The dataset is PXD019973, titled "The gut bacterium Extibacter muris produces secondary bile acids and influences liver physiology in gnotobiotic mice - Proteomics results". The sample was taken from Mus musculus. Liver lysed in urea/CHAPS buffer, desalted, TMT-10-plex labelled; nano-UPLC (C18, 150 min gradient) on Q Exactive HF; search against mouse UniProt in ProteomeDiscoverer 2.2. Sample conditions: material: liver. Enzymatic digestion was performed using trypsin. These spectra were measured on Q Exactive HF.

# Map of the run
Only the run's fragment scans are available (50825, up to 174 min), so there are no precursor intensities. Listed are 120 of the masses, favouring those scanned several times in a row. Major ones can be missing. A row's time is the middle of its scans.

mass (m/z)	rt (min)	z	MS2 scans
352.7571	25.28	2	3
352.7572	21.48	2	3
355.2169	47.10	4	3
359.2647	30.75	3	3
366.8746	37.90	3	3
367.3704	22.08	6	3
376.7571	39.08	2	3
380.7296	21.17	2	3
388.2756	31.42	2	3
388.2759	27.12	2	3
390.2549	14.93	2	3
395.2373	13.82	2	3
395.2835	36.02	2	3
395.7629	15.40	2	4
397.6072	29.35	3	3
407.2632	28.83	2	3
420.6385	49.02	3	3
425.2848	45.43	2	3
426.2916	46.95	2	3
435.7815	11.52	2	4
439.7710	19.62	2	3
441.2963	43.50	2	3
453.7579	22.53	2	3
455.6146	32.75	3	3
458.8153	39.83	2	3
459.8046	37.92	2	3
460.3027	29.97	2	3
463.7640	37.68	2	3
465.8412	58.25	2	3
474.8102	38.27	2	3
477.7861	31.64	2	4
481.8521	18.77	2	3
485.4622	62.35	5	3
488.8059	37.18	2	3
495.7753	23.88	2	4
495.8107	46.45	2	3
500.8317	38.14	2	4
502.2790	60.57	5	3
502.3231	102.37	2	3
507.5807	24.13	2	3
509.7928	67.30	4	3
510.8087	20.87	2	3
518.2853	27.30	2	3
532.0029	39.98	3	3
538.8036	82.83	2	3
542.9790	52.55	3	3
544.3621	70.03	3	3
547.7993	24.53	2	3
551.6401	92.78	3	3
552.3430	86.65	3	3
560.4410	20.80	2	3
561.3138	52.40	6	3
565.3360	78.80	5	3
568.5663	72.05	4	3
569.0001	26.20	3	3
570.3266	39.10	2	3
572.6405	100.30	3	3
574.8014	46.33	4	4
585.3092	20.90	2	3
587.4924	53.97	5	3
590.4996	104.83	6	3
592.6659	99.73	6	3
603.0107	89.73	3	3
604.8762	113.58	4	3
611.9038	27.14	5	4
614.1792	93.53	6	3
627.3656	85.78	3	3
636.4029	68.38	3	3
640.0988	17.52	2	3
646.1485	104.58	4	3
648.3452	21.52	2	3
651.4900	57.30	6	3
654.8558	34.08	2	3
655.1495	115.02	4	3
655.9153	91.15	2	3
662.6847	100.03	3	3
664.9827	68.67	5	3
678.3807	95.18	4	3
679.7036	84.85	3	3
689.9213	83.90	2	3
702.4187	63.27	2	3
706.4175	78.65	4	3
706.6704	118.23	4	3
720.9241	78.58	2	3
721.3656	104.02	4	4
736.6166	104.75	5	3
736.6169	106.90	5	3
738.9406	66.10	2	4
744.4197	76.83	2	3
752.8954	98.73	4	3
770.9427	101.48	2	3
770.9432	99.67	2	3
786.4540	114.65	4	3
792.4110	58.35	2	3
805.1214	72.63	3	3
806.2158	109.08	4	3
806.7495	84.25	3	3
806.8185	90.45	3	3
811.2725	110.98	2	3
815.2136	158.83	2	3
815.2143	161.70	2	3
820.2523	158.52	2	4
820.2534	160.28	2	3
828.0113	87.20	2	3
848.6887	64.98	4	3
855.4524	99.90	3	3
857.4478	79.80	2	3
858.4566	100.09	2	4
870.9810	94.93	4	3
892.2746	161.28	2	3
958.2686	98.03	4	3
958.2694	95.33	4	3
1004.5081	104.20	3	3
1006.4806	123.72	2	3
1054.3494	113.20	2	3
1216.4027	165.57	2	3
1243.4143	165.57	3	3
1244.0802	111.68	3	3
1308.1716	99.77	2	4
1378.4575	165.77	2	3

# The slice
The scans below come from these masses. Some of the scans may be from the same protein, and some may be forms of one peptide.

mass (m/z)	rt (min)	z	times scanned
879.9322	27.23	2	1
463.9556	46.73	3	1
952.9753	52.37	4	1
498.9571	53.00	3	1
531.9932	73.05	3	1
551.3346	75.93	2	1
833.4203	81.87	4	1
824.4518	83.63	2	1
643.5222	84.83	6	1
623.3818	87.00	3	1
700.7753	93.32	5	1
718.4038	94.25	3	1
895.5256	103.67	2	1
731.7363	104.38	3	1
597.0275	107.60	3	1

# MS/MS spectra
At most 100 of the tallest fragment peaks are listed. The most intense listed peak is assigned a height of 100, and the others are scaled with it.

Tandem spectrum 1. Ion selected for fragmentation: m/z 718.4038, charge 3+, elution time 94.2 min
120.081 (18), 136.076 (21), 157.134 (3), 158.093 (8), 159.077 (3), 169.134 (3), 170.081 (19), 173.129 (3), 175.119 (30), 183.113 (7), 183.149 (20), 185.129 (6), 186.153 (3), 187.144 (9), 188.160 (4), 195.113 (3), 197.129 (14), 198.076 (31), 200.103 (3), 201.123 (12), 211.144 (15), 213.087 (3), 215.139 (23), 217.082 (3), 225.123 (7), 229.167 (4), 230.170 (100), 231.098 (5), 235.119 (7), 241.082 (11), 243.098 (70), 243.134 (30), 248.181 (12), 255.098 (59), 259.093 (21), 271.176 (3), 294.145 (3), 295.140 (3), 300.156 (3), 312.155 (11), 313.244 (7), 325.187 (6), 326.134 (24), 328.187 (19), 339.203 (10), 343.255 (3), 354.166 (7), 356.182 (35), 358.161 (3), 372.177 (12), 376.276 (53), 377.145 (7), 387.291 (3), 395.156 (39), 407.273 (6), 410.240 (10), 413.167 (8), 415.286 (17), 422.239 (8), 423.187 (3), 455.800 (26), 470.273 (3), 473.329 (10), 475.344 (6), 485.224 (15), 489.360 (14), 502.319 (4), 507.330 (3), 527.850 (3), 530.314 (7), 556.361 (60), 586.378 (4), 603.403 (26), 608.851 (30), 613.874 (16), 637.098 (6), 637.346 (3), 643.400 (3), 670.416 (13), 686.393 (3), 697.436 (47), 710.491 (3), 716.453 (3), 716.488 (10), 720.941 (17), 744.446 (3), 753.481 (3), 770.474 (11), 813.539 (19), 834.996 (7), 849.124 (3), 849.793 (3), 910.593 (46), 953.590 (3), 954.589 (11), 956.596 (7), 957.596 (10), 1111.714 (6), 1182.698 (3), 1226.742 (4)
Likeliest peptide: [Acetyl]-AELEEVTLDGK[TMT6plex]PLQALR (99%)
From: Apoptotic chromatin condensation inducer in the nucleus (Acin1, Q9JIX8)
Identified fragments:
175.119  y1
697.436  y6
527.850  y7++
1111.714  y8
556.361  y8++
1226.742  y9
613.874  y9++
670.416  y10++
720.941  y11++
770.474  y12++
834.996  y13++
243.098  b2
356.182  b3
485.224  b4
158.093  y1-NH3
271.176  y2-NH3
470.273  y4-NH3
328.187  a3
339.203  internal-PLQ
354.166  internal-ELE-H2O
358.161  internal-EEV
372.177  internal-ELE
410.240  internal-PLQA
530.314  internal-DGK[TMT6plex]
643.400  internal-LDGK[TMT6plex]
230.170  tag ion

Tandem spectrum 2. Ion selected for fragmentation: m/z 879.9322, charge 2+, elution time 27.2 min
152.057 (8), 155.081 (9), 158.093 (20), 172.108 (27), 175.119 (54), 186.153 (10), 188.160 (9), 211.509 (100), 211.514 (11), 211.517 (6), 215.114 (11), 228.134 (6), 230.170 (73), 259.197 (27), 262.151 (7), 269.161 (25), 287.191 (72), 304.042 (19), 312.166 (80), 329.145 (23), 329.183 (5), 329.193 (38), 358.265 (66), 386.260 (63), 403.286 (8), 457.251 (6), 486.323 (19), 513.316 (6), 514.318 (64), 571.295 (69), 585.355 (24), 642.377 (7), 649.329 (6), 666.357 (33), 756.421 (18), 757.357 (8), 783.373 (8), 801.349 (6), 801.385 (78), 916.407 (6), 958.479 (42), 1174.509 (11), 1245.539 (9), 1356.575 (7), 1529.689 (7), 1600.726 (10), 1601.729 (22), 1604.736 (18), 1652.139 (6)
Likeliest peptide: [TMT6plex]-GVQAGNSDTEGGQPGR (99%)
From: Apoptotic chromatin condensation inducer in the nucleus (Acin1, Q9JIX8)
Identified fragments:
175.119  y1
329.193  y3
457.251  y4
571.295  y6
801.385  y8
916.407  y9
1174.509  y12
1245.539  y13
287.191  b1
386.260  b2
514.318  b3
585.355  b4
642.377  b5
756.421  b6
958.479  b8
158.093  y1-NH3
215.114  y2-NH3
312.166  y3-NH3
783.373  y8-H2O
1356.575  y14-NH3
259.197  a1
358.265  a2
486.323  a3
155.081  internal-PG
228.134  internal-VQ
230.170  tag ion

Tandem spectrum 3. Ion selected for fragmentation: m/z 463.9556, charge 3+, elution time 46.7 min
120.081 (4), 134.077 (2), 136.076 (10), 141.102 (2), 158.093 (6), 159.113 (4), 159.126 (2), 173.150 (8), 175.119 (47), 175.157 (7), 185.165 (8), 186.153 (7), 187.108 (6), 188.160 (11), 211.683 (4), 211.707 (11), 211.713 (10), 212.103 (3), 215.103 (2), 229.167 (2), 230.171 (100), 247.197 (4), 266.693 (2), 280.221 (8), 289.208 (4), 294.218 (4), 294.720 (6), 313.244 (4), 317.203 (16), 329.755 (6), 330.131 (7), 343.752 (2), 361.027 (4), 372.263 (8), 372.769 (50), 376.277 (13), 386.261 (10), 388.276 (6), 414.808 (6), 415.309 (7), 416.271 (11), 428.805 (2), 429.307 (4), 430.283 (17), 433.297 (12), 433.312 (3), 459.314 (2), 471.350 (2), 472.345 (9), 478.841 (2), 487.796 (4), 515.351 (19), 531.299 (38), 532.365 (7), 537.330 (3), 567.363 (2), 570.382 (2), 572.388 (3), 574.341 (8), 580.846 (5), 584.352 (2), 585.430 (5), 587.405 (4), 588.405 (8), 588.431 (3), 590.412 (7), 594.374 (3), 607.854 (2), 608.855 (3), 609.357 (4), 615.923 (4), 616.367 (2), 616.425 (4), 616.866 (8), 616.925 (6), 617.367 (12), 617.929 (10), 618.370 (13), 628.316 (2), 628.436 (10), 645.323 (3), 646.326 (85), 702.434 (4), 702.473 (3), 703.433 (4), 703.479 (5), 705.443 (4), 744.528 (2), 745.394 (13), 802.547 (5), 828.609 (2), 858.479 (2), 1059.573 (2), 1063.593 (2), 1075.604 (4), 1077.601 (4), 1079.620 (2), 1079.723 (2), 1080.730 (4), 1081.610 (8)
Likeliest peptide: [TMT6plex]-SVDDVIK[TMT6plex]R (99%)
From: Aldehyde dehydrogenase 1A1 (Aldh1a1, P24549)
Identified fragments:
175.119  y1
266.693  y2++
744.528  y4
372.769  y4++
430.283  y5++
487.796  y6++
537.330  y7++
317.203  b1
416.271  b2
531.299  b3
646.326  b4
745.394  b5
858.479  b6
158.093  y1-NH3
515.351  y2-NH3
628.436  y3-NH3
628.316  b4-H2O
289.208  a1
388.276  a2
330.131  internal-VDD
230.171  tag ion

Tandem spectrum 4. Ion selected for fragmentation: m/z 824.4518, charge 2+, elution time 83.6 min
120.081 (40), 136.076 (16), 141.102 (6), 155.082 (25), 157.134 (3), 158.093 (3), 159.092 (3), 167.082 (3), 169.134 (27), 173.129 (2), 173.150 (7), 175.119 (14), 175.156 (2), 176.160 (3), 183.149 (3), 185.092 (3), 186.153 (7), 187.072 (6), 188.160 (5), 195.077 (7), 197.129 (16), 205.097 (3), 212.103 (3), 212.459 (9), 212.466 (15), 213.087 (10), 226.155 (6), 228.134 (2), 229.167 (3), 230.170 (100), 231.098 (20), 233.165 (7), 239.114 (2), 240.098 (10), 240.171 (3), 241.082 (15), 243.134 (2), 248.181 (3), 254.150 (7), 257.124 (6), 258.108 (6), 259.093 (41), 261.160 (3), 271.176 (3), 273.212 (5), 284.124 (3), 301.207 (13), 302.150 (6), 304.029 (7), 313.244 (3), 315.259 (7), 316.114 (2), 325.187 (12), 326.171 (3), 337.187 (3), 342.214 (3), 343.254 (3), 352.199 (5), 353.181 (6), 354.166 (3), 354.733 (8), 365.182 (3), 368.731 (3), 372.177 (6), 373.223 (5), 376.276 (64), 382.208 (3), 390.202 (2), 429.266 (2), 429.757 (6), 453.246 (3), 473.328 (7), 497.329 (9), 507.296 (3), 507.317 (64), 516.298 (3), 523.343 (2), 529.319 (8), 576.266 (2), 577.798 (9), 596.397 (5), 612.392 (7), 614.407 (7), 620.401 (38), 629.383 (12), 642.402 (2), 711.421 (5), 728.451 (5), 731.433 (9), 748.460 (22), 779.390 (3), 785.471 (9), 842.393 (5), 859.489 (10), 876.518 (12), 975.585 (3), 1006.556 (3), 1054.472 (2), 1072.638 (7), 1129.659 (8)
Likeliest peptide: EEIFGPVQQIMK[TMT6plex] (99%)
From: Aldehyde dehydrogenase 1A1 (Aldh1a1, P24549) (or a close relative)
Identified fragments:
376.276  y1
507.317  y2
620.401  y3
748.460  y4
876.518  y5
975.585  y6
1072.638  y7
1129.659  y8
259.093  b2
372.177  b3
576.266  b5
731.433  y4-NH3
859.489  y5-NH3
241.082  b2-H2O
354.166  b3-H2O
231.098  a2
254.150  internal-GPV
302.150  internal-FGP
325.187  internal-PVQ
382.208  internal-GPVQ
390.202  internal-EIF
453.246  internal-PVQQ
120.081  imm F
230.170  tag ion

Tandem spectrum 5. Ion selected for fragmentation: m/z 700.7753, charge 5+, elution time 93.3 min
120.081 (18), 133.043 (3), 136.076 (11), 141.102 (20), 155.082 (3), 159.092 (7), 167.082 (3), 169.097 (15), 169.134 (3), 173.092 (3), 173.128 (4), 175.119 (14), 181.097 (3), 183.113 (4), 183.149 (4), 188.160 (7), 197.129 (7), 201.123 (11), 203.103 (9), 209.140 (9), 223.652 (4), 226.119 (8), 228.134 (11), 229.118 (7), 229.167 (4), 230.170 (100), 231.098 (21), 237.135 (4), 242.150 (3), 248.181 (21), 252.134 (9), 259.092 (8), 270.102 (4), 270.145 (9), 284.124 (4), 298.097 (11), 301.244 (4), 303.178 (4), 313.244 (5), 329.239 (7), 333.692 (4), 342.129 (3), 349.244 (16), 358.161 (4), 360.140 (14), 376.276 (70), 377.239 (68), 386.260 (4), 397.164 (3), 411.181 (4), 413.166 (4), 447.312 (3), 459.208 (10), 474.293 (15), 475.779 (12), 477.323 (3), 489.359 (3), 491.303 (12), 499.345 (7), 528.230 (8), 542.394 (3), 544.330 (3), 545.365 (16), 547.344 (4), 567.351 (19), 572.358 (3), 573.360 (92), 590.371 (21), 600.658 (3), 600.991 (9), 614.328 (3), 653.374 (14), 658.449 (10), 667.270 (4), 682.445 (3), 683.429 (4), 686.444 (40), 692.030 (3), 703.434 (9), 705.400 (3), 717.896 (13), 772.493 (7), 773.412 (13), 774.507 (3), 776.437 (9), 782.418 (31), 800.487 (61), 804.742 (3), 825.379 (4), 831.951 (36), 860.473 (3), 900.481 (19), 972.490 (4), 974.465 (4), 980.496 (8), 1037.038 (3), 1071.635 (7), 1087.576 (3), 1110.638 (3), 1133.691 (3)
Likeliest peptide: [TMT6plex]-FPVLNPATEEVIC[Carbamidomethyl]HVEEGDK[TMT6plex]ADVDK[TMT6plex] as its M+1 isotope (99%)
From: Aldehyde dehydrogenase 1A1 (Aldh1a1, P24549) (or a close relative)
Identified fragments:
376.276  y1
491.303  y2
590.371  y3
705.400  y4
776.437  y5
1133.691  y6
567.351  y6++
653.374  y8++
717.896  y9++
782.418  y10++
831.951  y11++
900.481  y12++
600.658  y12+++
980.496  y13++
1037.038  y14++
377.239  b1
474.293  b2
573.360  b3
686.444  b4
800.487  b5
572.358  y3-H2O
773.412  y10-H2O++
349.244  a1
545.365  a3
658.449  a4
772.493  a5
141.102  internal-PA-CO
155.082  internal-AT-H2O
169.097  internal-PA
169.134  internal-PV-CO
173.092  internal-AT
197.129  internal-PV
201.123  internal-EV-CO
203.103  internal-TE-CO
209.140  internal-HV-CO
228.134  internal-LN
229.118  internal-EV
231.098  internal-TE
237.135  internal-HV
252.134  internal-PAT-H2O
259.092  internal-EE
270.102  internal-C[Carbamidomethyl]H-CO
270.145  internal-PAT
298.097  internal-C[Carbamidomethyl]H
342.129  internal-TEE-H2O
358.161  internal-EEV
360.140  internal-TEE
397.164  internal-C[Carbamidomethyl]HV
411.181  internal-IC[Carbamidomethyl]H
459.208  internal-TEEV
528.230  internal-PATEE
544.330  internal-DK[TMT6plex]A
120.081  imm F
133.043  imm C(cam)
230.170  tag ion
600.991  y12+++ isotope

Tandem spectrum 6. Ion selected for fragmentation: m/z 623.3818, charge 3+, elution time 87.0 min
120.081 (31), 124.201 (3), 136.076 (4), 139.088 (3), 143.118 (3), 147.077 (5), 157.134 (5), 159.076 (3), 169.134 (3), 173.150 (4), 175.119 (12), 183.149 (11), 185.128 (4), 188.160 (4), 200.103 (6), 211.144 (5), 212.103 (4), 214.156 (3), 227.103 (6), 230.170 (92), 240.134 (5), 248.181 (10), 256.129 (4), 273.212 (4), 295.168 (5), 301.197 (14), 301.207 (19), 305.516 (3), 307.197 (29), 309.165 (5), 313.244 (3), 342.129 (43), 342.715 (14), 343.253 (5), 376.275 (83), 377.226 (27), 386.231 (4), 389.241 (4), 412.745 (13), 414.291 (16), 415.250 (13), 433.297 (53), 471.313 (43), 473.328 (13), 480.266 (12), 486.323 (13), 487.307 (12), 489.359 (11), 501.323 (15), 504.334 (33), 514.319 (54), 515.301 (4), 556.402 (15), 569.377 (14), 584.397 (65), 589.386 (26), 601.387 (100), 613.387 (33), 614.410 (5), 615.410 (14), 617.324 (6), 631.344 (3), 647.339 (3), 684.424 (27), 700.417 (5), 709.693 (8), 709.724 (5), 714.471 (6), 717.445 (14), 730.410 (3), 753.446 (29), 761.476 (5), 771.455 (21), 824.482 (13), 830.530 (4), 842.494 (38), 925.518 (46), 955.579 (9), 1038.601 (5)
Likeliest peptide: [TMT6plex]-ANVVASALAQIPQK[TMT6plex] (99%)
From: UDP-glucuronosyltransferase (Ugt2b1, Q8R084)
Identified fragments:
376.275  y1
504.334  y2
601.387  y3
301.197  y3++
714.471  y4
301.207  b1
415.250  b2
514.319  b3
613.387  b4
684.424  b5
771.455  b6
842.494  b7
955.579  b8
487.307  y2-NH3
753.446  b6-H2O
824.482  b7-H2O
273.212  a1
486.323  a3
230.170  tag ion

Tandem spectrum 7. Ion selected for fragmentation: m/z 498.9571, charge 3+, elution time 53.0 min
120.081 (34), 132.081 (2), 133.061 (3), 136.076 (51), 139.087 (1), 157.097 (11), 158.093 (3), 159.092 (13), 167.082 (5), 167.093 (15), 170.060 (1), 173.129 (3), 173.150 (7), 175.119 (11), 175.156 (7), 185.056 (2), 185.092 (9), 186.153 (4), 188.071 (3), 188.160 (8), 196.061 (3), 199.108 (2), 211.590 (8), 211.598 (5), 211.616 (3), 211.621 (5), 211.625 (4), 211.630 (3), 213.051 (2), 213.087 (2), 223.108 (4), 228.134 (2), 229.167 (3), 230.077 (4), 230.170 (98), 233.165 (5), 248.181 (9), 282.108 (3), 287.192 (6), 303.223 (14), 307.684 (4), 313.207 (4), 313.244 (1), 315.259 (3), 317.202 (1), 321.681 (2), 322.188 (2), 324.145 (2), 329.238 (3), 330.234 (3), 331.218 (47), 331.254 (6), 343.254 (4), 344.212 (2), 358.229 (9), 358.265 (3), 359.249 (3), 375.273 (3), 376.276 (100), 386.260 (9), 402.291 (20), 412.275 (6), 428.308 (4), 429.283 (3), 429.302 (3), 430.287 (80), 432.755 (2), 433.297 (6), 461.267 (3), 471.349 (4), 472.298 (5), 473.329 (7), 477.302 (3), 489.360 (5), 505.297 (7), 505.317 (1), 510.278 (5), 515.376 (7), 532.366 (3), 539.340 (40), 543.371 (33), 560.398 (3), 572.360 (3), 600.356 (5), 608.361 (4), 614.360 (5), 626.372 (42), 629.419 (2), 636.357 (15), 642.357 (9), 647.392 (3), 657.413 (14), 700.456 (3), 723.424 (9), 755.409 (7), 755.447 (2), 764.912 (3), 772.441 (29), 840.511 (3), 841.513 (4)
Likeliest peptide: [TMT6plex]-TVINDPSYK[TMT6plex] (99%)
From: UDP-glucuronosyltransferase (Ugt2b1, Q8R084)
Identified fragments:
376.276  y1
539.340  y2
626.372  y3
723.424  y4
331.218  b1
430.287  b2
543.371  b3
657.413  b4
772.441  b5
358.265  y1-H2O
359.249  y1-NH3
608.361  y3-H2O
412.275  b2-H2O
755.409  b5-NH3
303.223  a1
402.291  a2
515.376  a3
629.419  a4
157.097  internal-PS-CO
167.082  internal-PS-H2O
185.092  internal-PS
213.087  internal-DP
228.134  internal-IN
230.077  internal-ND
136.076  imm Y
230.170  tag ion

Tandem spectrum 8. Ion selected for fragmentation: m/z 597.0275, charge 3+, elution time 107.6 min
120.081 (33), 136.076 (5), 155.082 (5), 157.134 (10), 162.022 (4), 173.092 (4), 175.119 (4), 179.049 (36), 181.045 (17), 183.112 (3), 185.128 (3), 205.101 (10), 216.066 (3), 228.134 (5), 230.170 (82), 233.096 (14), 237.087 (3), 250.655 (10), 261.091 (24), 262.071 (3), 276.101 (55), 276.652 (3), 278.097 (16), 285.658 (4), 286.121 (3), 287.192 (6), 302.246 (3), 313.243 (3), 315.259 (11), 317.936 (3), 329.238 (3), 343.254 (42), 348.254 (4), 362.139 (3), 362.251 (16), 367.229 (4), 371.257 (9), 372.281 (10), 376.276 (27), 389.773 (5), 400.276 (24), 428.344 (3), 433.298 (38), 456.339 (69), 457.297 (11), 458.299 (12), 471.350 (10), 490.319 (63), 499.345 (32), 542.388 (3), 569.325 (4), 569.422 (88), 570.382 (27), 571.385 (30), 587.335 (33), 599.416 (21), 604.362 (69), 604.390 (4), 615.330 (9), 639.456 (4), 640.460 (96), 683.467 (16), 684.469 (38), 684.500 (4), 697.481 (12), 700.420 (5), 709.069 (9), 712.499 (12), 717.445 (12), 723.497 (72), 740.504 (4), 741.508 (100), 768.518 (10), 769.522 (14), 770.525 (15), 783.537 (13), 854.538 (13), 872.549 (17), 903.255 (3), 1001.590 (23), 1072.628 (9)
Likeliest peptide: [TMT6plex]-LLLATMEALNGGK[TMT6plex] (99%)
From: Aldehyde dehydrogenase 1A1 (Aldh1a1, P24549)
Identified fragments:
376.276  y1
433.298  y2
490.319  y3
604.362  y4
717.445  y5
343.254  b1
456.339  b2
569.422  b3
640.460  b4
741.508  b5
872.549  b6
1001.590  b7
1072.628  b8
587.335  y4-NH3
700.420  y5-NH3
723.497  b5-H2O
854.538  b6-H2O
315.259  a1
428.344  a2
155.082  internal-AT-H2O
157.134  internal-LA-CO
173.092  internal-AT
185.128  internal-LA
205.101  internal-TM-CO
228.134  internal-LN
233.096  internal-TM
261.091  internal-ME
362.139  internal-TME
230.170  tag ion

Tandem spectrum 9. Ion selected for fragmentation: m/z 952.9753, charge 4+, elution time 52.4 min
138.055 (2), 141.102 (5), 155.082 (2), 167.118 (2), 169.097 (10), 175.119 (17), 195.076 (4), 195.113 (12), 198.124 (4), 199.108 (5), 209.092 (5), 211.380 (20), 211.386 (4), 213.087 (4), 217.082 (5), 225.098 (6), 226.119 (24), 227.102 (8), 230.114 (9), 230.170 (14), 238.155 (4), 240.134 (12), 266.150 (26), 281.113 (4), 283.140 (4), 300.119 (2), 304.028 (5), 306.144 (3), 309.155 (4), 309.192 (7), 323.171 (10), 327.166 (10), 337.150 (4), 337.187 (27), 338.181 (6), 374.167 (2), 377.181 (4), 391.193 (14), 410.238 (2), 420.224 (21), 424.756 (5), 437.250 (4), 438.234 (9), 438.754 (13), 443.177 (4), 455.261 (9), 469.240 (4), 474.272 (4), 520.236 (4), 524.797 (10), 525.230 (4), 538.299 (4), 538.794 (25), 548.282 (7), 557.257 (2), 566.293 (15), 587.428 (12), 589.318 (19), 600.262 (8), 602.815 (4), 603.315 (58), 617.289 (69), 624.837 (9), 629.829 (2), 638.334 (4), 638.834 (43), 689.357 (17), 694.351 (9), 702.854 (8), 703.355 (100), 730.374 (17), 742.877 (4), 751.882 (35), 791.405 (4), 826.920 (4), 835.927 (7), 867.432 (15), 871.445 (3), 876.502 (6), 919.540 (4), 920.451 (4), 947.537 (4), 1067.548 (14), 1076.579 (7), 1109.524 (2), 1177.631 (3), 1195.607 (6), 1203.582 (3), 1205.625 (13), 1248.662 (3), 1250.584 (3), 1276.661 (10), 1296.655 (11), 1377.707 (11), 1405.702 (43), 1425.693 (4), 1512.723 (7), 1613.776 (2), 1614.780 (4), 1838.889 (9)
Likeliest peptide: [TMT6plex]-K[TMT6plex]C[Carbamidomethyl]EAEEAEPPAATQPQTSETQISHLPESER (99%)
From: a variant or close relative of Apoptotic chromatin condensation inducer in the nucleus (Acin1, Q9JIX8)
Identified fragments:
175.119  y1
391.193  y3
520.236  y4
617.289  y5
730.374  y6
867.432  y7
1067.548  y9
1195.607  y10
1296.655  y11
1425.693  y12
1512.723  y13
1613.776  y14
1838.889  y16
587.428  b1
876.502  b3
438.754  b3++
947.537  b4
474.272  b4++
1076.579  b5
538.794  b5++
1205.625  b6
603.315  b6++
1276.661  b7
638.834  b7++
1405.702  b8
703.355  b8++
751.882  b9++
835.927  b11++
871.445  b12++
374.167  y3-NH3
600.262  y5-NH3
629.829  b7-H2O++
694.351  b8-H2O++
742.877  b9-H2O++
791.405  b10-H2O++
826.920  b11-H2O++
919.540  a4
1177.631  a6
1248.662  a7
1377.707  a8
141.102  internal-PA-CO
167.118  internal-PP-CO
169.097  internal-PA
195.113  internal-PP
198.124  internal-QP-CO
199.108  internal-EP-CO
209.092  internal-EP-H2O
217.082  internal-SE
225.098  internal-SH
226.119  internal-QP
227.102  internal-EP
230.114  internal-TQ
240.134  internal-PAA
266.150  internal-PPA
309.155  internal-TQP-H2O
327.166  internal-TQP
337.187  internal-PPAA
338.181  internal-ISH
438.234  internal-PPAAT
443.177  internal-PESE
469.240  internal-PAATQ
566.293  internal-PPAATQ
230.170  tag ion

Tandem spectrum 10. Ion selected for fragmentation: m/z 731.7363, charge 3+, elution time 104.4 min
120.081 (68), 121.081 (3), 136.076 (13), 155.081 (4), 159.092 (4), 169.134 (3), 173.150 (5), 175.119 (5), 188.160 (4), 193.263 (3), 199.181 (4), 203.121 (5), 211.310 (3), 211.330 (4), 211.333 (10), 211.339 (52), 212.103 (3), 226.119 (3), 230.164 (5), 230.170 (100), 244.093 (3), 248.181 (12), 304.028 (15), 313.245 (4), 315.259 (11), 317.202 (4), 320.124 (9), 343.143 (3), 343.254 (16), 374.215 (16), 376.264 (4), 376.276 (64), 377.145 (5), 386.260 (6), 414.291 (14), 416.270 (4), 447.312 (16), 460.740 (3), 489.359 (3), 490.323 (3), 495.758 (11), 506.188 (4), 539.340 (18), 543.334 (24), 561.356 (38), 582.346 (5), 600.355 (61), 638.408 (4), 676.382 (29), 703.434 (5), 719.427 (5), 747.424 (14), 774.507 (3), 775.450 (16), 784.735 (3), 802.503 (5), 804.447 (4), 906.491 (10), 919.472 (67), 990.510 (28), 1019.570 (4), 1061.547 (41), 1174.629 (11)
Likeliest peptide: [TMT6plex]-IAEGFGDAALIMVDNAK[TMT6plex] (99%)
From: ER membrane protein complex subunit 8 (Emc8, O70378)
Identified fragments:
376.276  y1
447.312  y2
561.356  y3
676.382  y4
775.450  y5
906.491  y6
1019.570  y7
343.254  b1
414.291  b2
543.334  b3
600.355  b4
747.424  b5
804.447  b6
919.472  b7
990.510  b8
1061.547  b9
1174.629  b10
582.346  b4-H2O
315.259  a1
719.427  a5
244.093  internal-GDA
320.124  internal-FGD
377.145  internal-GFGD
120.081  imm F
230.170  tag ion

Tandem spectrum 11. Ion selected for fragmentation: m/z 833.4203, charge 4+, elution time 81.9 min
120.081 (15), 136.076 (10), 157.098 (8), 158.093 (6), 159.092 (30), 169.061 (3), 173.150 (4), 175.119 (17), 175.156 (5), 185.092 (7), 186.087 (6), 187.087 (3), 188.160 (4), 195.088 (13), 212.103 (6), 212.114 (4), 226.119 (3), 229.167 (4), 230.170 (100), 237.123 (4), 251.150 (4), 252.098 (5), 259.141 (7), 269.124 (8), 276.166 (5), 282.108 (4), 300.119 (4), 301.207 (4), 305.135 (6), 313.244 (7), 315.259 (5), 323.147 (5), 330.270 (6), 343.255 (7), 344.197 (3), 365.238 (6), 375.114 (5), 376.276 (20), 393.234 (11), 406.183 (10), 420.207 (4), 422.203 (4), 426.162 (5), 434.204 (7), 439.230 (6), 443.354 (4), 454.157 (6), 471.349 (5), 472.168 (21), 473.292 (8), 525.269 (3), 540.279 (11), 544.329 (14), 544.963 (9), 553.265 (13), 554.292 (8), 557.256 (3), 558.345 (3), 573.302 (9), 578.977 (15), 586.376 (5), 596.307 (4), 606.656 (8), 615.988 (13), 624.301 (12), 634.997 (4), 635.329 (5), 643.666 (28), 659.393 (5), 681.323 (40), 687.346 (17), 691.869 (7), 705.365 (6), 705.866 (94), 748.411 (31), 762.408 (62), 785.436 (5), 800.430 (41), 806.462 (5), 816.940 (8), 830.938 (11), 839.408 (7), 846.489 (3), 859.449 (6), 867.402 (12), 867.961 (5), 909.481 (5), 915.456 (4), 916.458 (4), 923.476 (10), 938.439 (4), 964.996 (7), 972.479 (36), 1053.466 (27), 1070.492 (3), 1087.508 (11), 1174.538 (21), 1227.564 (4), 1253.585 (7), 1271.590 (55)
Likeliest peptide: [TMT6plex]-YC[Carbamidomethyl]AGWADK[TMT6plex]IHGQTIPSDGDIFTYTR (99%)
From: Aldehyde dehydrogenase 1A1 (Aldh1a1, P24549)
Identified fragments:
175.119  y1
276.166  y2
439.230  y3
540.279  y4
687.346  y5
800.430  y6
915.456  y7
972.479  y8
1087.508  y9
1174.538  y10
1271.590  y11
393.234  b1
553.265  b2
624.301  b3
681.323  b4
867.402  b5
938.439  b6
1053.466  b7
705.866  b8++
762.408  b9++
830.938  b10++
554.292  b10+++
859.449  b11++
573.302  b11+++
923.476  b12++
615.988  b12+++
158.093  y1-NH3
259.141  y2-NH3
422.203  y3-NH3
1253.585  y11-H2O
964.996  b13-H2O++
365.238  a1
525.269  a2
596.307  a3
839.408  a5
157.098  internal-PS-CO
185.092  internal-PS
186.087  internal-GQ
195.088  internal-HG
251.150  internal-IH
282.108  internal-PSD-H2O
300.119  internal-PSD
323.147  internal-HGQ
375.114  internal-SDGD
443.354  internal-K[TMT6plex]I-CO
471.349  internal-K[TMT6plex]I
472.168  internal-PSDGD
473.292  internal-DK[TMT6plex]
544.329  internal-ADK[TMT6plex]
586.376  internal-DK[TMT6plex]I
120.081  imm F
136.076  imm Y
159.092  imm W
230.170  tag ion
916.458  y7 isotope

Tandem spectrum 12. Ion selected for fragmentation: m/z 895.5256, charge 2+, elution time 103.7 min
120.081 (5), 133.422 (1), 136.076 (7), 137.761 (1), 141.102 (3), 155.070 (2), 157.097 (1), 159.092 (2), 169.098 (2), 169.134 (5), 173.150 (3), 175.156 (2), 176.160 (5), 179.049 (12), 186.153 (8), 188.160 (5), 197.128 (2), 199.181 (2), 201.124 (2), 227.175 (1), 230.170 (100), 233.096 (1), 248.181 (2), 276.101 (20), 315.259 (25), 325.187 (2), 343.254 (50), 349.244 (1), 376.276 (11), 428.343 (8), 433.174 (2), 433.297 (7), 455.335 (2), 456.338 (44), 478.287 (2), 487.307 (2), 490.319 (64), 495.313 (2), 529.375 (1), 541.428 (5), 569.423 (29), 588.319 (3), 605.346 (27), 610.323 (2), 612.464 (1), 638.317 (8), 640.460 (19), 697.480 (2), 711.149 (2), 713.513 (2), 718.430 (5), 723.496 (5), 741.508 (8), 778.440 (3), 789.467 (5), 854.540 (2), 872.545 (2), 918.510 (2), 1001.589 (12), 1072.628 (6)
Compared with scan 8, this peptide measures about 0.98 Da heavier. The peaks in common include that scan's b4, b5, b6, b7, b8, y1, y2 and y3. Moved by the same mass: that scan's y4 to 605.346, y5 to 718.430.
Likeliest peptide: [TMT6plex]-LLLATMEALN[Deamidated]GGK[TMT6plex] (99%)
From: Aldehyde dehydrogenase 1A1 (Aldh1a1, P24549)
Identified fragments:
376.276  y1
433.297  y2
490.319  y3
605.346  y4
718.430  y5
789.467  y6
918.510  y7
343.254  b1
456.338  b2
569.423  b3
640.460  b4
741.508  b5
872.545  b6
1001.589  b7
1072.628  b8
588.319  y4-NH3
723.496  b5-H2O
854.540  b6-H2O
315.259  a1
428.343  a2
541.428  a3
612.464  a4
713.513  a5
199.181  internal-LL-CO
227.175  internal-LL
233.096  internal-TM
433.174  internal-ATME
230.170  tag ion

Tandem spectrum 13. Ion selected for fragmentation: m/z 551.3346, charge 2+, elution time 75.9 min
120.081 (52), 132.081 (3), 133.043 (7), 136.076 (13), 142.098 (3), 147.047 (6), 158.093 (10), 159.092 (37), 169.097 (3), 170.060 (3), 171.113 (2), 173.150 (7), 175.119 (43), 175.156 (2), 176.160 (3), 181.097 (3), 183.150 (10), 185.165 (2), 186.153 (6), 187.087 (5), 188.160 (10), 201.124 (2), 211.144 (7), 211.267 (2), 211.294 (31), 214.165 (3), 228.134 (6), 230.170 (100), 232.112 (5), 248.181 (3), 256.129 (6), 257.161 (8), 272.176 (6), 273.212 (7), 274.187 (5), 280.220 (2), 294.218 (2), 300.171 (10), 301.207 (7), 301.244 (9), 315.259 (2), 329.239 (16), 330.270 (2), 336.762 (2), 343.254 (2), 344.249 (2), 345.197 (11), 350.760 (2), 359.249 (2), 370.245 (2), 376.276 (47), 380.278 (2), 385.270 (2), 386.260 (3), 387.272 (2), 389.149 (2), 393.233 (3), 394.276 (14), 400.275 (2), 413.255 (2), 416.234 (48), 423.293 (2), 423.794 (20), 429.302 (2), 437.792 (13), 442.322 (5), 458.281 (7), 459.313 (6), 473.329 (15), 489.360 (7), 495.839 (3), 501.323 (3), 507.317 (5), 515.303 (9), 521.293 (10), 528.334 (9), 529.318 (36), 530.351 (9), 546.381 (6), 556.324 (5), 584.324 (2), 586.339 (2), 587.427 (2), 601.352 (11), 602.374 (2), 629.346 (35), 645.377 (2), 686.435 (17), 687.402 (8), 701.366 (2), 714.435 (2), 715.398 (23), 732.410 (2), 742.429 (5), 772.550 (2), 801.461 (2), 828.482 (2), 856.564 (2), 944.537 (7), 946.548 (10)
Likeliest peptide: [TMT6plex]-ADIWLVR (99%)
From: UDP-glucuronosyltransferase (Ugt2b1, Q8R084)
Identified fragments:
175.119  y1
274.187  y2
387.272  y3
686.435  y5
801.461  y6
301.207  b1
416.234  b2
529.318  b3
715.398  b4
828.482  b5
158.093  y1-NH3
257.161  y2-NH3
370.245  y3-NH3
556.324  y4-NH3
273.212  a1
501.323  a3
687.402  a4
413.255  internal-IWL
159.092  imm W
230.170  tag ion

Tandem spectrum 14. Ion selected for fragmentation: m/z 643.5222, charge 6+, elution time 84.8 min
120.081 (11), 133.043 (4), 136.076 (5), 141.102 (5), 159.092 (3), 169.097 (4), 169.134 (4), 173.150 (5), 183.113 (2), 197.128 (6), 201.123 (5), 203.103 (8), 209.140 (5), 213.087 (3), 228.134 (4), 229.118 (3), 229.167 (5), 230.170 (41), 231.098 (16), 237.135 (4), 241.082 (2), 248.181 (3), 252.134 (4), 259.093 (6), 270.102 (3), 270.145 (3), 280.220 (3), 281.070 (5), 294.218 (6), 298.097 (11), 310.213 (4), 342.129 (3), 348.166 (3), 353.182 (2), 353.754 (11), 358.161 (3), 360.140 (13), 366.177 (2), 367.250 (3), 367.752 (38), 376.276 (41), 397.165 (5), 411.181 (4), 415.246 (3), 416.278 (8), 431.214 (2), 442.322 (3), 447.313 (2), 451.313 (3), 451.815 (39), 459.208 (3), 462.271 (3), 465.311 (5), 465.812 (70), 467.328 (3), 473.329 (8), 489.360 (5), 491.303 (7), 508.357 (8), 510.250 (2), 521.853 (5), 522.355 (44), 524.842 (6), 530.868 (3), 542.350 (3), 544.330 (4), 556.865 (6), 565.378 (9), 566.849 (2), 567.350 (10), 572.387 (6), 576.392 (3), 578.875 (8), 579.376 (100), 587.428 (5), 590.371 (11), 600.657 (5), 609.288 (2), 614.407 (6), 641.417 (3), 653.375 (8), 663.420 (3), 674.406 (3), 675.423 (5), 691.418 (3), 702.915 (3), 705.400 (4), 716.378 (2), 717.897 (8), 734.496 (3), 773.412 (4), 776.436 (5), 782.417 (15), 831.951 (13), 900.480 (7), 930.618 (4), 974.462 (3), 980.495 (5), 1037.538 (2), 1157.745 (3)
Likeliest peptide: [TMT6plex]-K[TMT6plex]FPVLNPATEEVIC[Carbamidomethyl]HVEEGDK[TMT6plex]ADVDK[TMT6plex] (99%)
From: Aldehyde dehydrogenase 1A1 (Aldh1a1, P24549) (or a close relative)
Identified fragments:
376.276  y1
491.303  y2
590.371  y3
705.400  y4
776.436  y5
567.350  y6++
653.375  y8++
717.897  y9++
782.417  y10++
831.951  y11++
900.480  y12++
600.657  y12+++
980.495  y13++
587.428  b1
294.218  b1++
734.496  b2
367.752  b2++
416.278  b3++
930.618  b4
465.812  b4++
522.355  b5++
1157.745  b6
579.376  b6++
663.420  b8++
773.412  y10-H2O++
141.102  internal-PA-CO
169.097  internal-PA
169.134  internal-PV-CO
197.128  internal-PV
201.123  internal-EV-CO
203.103  internal-TE-CO
209.140  internal-HV-CO
213.087  internal-TE-H2O
228.134  internal-LN
229.118  internal-EV
231.098  internal-TE
237.135  internal-HV
241.082  internal-EE-H2O
252.134  internal-PAT-H2O
259.093  internal-EE
270.102  internal-C[Carbamidomethyl]H-CO
270.145  internal-PAT
298.097  internal-C[Carbamidomethyl]H
310.213  internal-PVL
342.129  internal-TEE-H2O
348.166  internal-HVE-H2O
358.161  internal-EEV
360.140  internal-TEE
366.177  internal-HVE
397.165  internal-C[Carbamidomethyl]HV
411.181  internal-IC[Carbamidomethyl]H
459.208  internal-TEEV
510.250  internal-VIC[Carbamidomethyl]H
544.330  internal-DK[TMT6plex]A
120.081  imm F
133.043  imm C(cam)
230.170  tag ion

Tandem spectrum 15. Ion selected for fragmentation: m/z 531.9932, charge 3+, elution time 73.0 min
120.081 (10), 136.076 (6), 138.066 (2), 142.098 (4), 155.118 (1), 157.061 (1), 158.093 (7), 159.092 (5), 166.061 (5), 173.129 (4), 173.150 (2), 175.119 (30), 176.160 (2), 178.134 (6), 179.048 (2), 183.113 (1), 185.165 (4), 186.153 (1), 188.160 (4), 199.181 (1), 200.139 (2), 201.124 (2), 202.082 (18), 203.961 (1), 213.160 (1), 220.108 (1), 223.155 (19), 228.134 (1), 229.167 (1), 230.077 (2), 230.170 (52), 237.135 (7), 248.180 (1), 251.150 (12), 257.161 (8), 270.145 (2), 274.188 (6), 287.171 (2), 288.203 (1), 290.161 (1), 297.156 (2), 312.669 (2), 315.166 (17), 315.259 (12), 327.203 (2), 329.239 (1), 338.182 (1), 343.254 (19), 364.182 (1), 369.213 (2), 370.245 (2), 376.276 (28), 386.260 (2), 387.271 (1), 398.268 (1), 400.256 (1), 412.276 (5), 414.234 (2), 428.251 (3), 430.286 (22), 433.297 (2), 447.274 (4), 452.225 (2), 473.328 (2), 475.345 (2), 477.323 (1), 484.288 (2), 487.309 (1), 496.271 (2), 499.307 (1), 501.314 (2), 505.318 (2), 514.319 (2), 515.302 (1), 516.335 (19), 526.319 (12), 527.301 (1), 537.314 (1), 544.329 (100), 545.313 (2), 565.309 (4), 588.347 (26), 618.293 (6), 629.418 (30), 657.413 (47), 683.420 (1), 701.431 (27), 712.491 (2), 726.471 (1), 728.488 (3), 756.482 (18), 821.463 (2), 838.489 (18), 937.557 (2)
Likeliest peptide: [TMT6plex]-ISNIVHISNLVR (99%)
From: Apoptotic chromatin condensation inducer in the nucleus (Acin1, Q9JIX8)
Identified fragments:
175.119  y1
274.188  y2
387.271  y3
501.314  y4
588.347  y5
701.431  y6
838.489  y7
937.557  y8
343.254  b1
430.286  b2
544.329  b3
657.413  b4
756.482  b5
447.274  b6++
158.093  y1-NH3
257.161  y2-NH3
370.245  y3-NH3
484.288  y4-NH3
683.420  y6-H2O
821.463  y7-NH3
412.276  b2-H2O
527.301  b3-NH3
315.259  a1
516.335  a3
629.418  a4
728.488  a5
526.319  precursor-NH3+++
173.129  internal-IS-CO
183.113  internal-IS-H2O
185.165  internal-IV-CO
200.139  internal-NI-CO
201.124  internal-IS
202.082  internal-SN
213.160  internal-IV
223.155  internal-HI-CO
228.134  internal-NI
237.135  internal-VH
251.150  internal-HI
297.156  internal-SNI-H2O
315.166  internal-SNI
327.203  internal-NIV
338.182  internal-HIS
414.234  internal-SNIV
428.251  internal-ISNL
452.225  internal-HISN
230.170  tag ion

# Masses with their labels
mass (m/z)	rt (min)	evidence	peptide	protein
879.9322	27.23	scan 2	[TMT6plex]-GVQAGNSDTEGGQPGR	Acin1
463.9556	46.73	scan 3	[TMT6plex]-SVDDVIK[TMT6plex]R	Aldh1a1
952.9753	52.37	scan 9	[TMT6plex]-K[TMT6plex]C[Carbamidomethyl]EAEEAEPPAATQPQTSETQISHLPESER	a variant or close relative of Acin1
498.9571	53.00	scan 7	[TMT6plex]-TVINDPSYK[TMT6plex]	Ugt2b1
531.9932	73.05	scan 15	[TMT6plex]-ISNIVHISNLVR	Acin1
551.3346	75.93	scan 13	[TMT6plex]-ADIWLVR	Ugt2b1
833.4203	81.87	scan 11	[TMT6plex]-YC[Carbamidomethyl]AGWADK[TMT6plex]IHGQTIPSDGDIFTYTR	Aldh1a1
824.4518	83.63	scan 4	EEIFGPVQQIMK[TMT6plex]	Aldh1a1 (or a close relative)
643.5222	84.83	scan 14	[TMT6plex]-K[TMT6plex]FPVLNPATEEVIC[Carbamidomethyl]HVEEGDK[TMT6plex]ADVDK[TMT6plex]	Aldh1a1 (or a close relative)
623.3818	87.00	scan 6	[TMT6plex]-ANVVASALAQIPQK[TMT6plex]	Ugt2b1
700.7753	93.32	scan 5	[TMT6plex]-FPVLNPATEEVIC[Carbamidomethyl]HVEEGDK[TMT6plex]ADVDK[TMT6plex] as its M+1 isotope	Aldh1a1 (or a close relative)
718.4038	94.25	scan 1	[Acetyl]-AELEEVTLDGK[TMT6plex]PLQALR	Acin1
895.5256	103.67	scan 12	[TMT6plex]-LLLATMEALN[Deamidated]GGK[TMT6plex]	Aldh1a1
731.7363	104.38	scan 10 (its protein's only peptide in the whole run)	[TMT6plex]-IAEGFGDAALIMVDNAK[TMT6plex]	Emc8 (rests on one peptide)
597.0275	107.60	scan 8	[TMT6plex]-LLLATMEALNGGK[TMT6plex]	Aldh1a1

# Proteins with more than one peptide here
- Scans 1, 2, 9 and 15: 4 peptides of Apoptotic chromatin condensation inducer in the nucleus (Acin1, Q9JIX8) or of its close relatives.
- Scans 3, 4, 5, 8, 11, 12 and 14: 6 peptides of Aldehyde dehydrogenase 1A1 (Aldh1a1, P24549). These scans cover residues 37-62, 101-113, 132-156, 399-410 and 413-420 of its 501 residues. 3 of the peptides could also come from a close relative.
- Scans 6, 7 and 13: 3 peptides of UDP-glucuronosyltransferase (Ugt2b1, Q8R084). These scans cover residues 254-260, 322-335 and 432-440 of its 529 residues.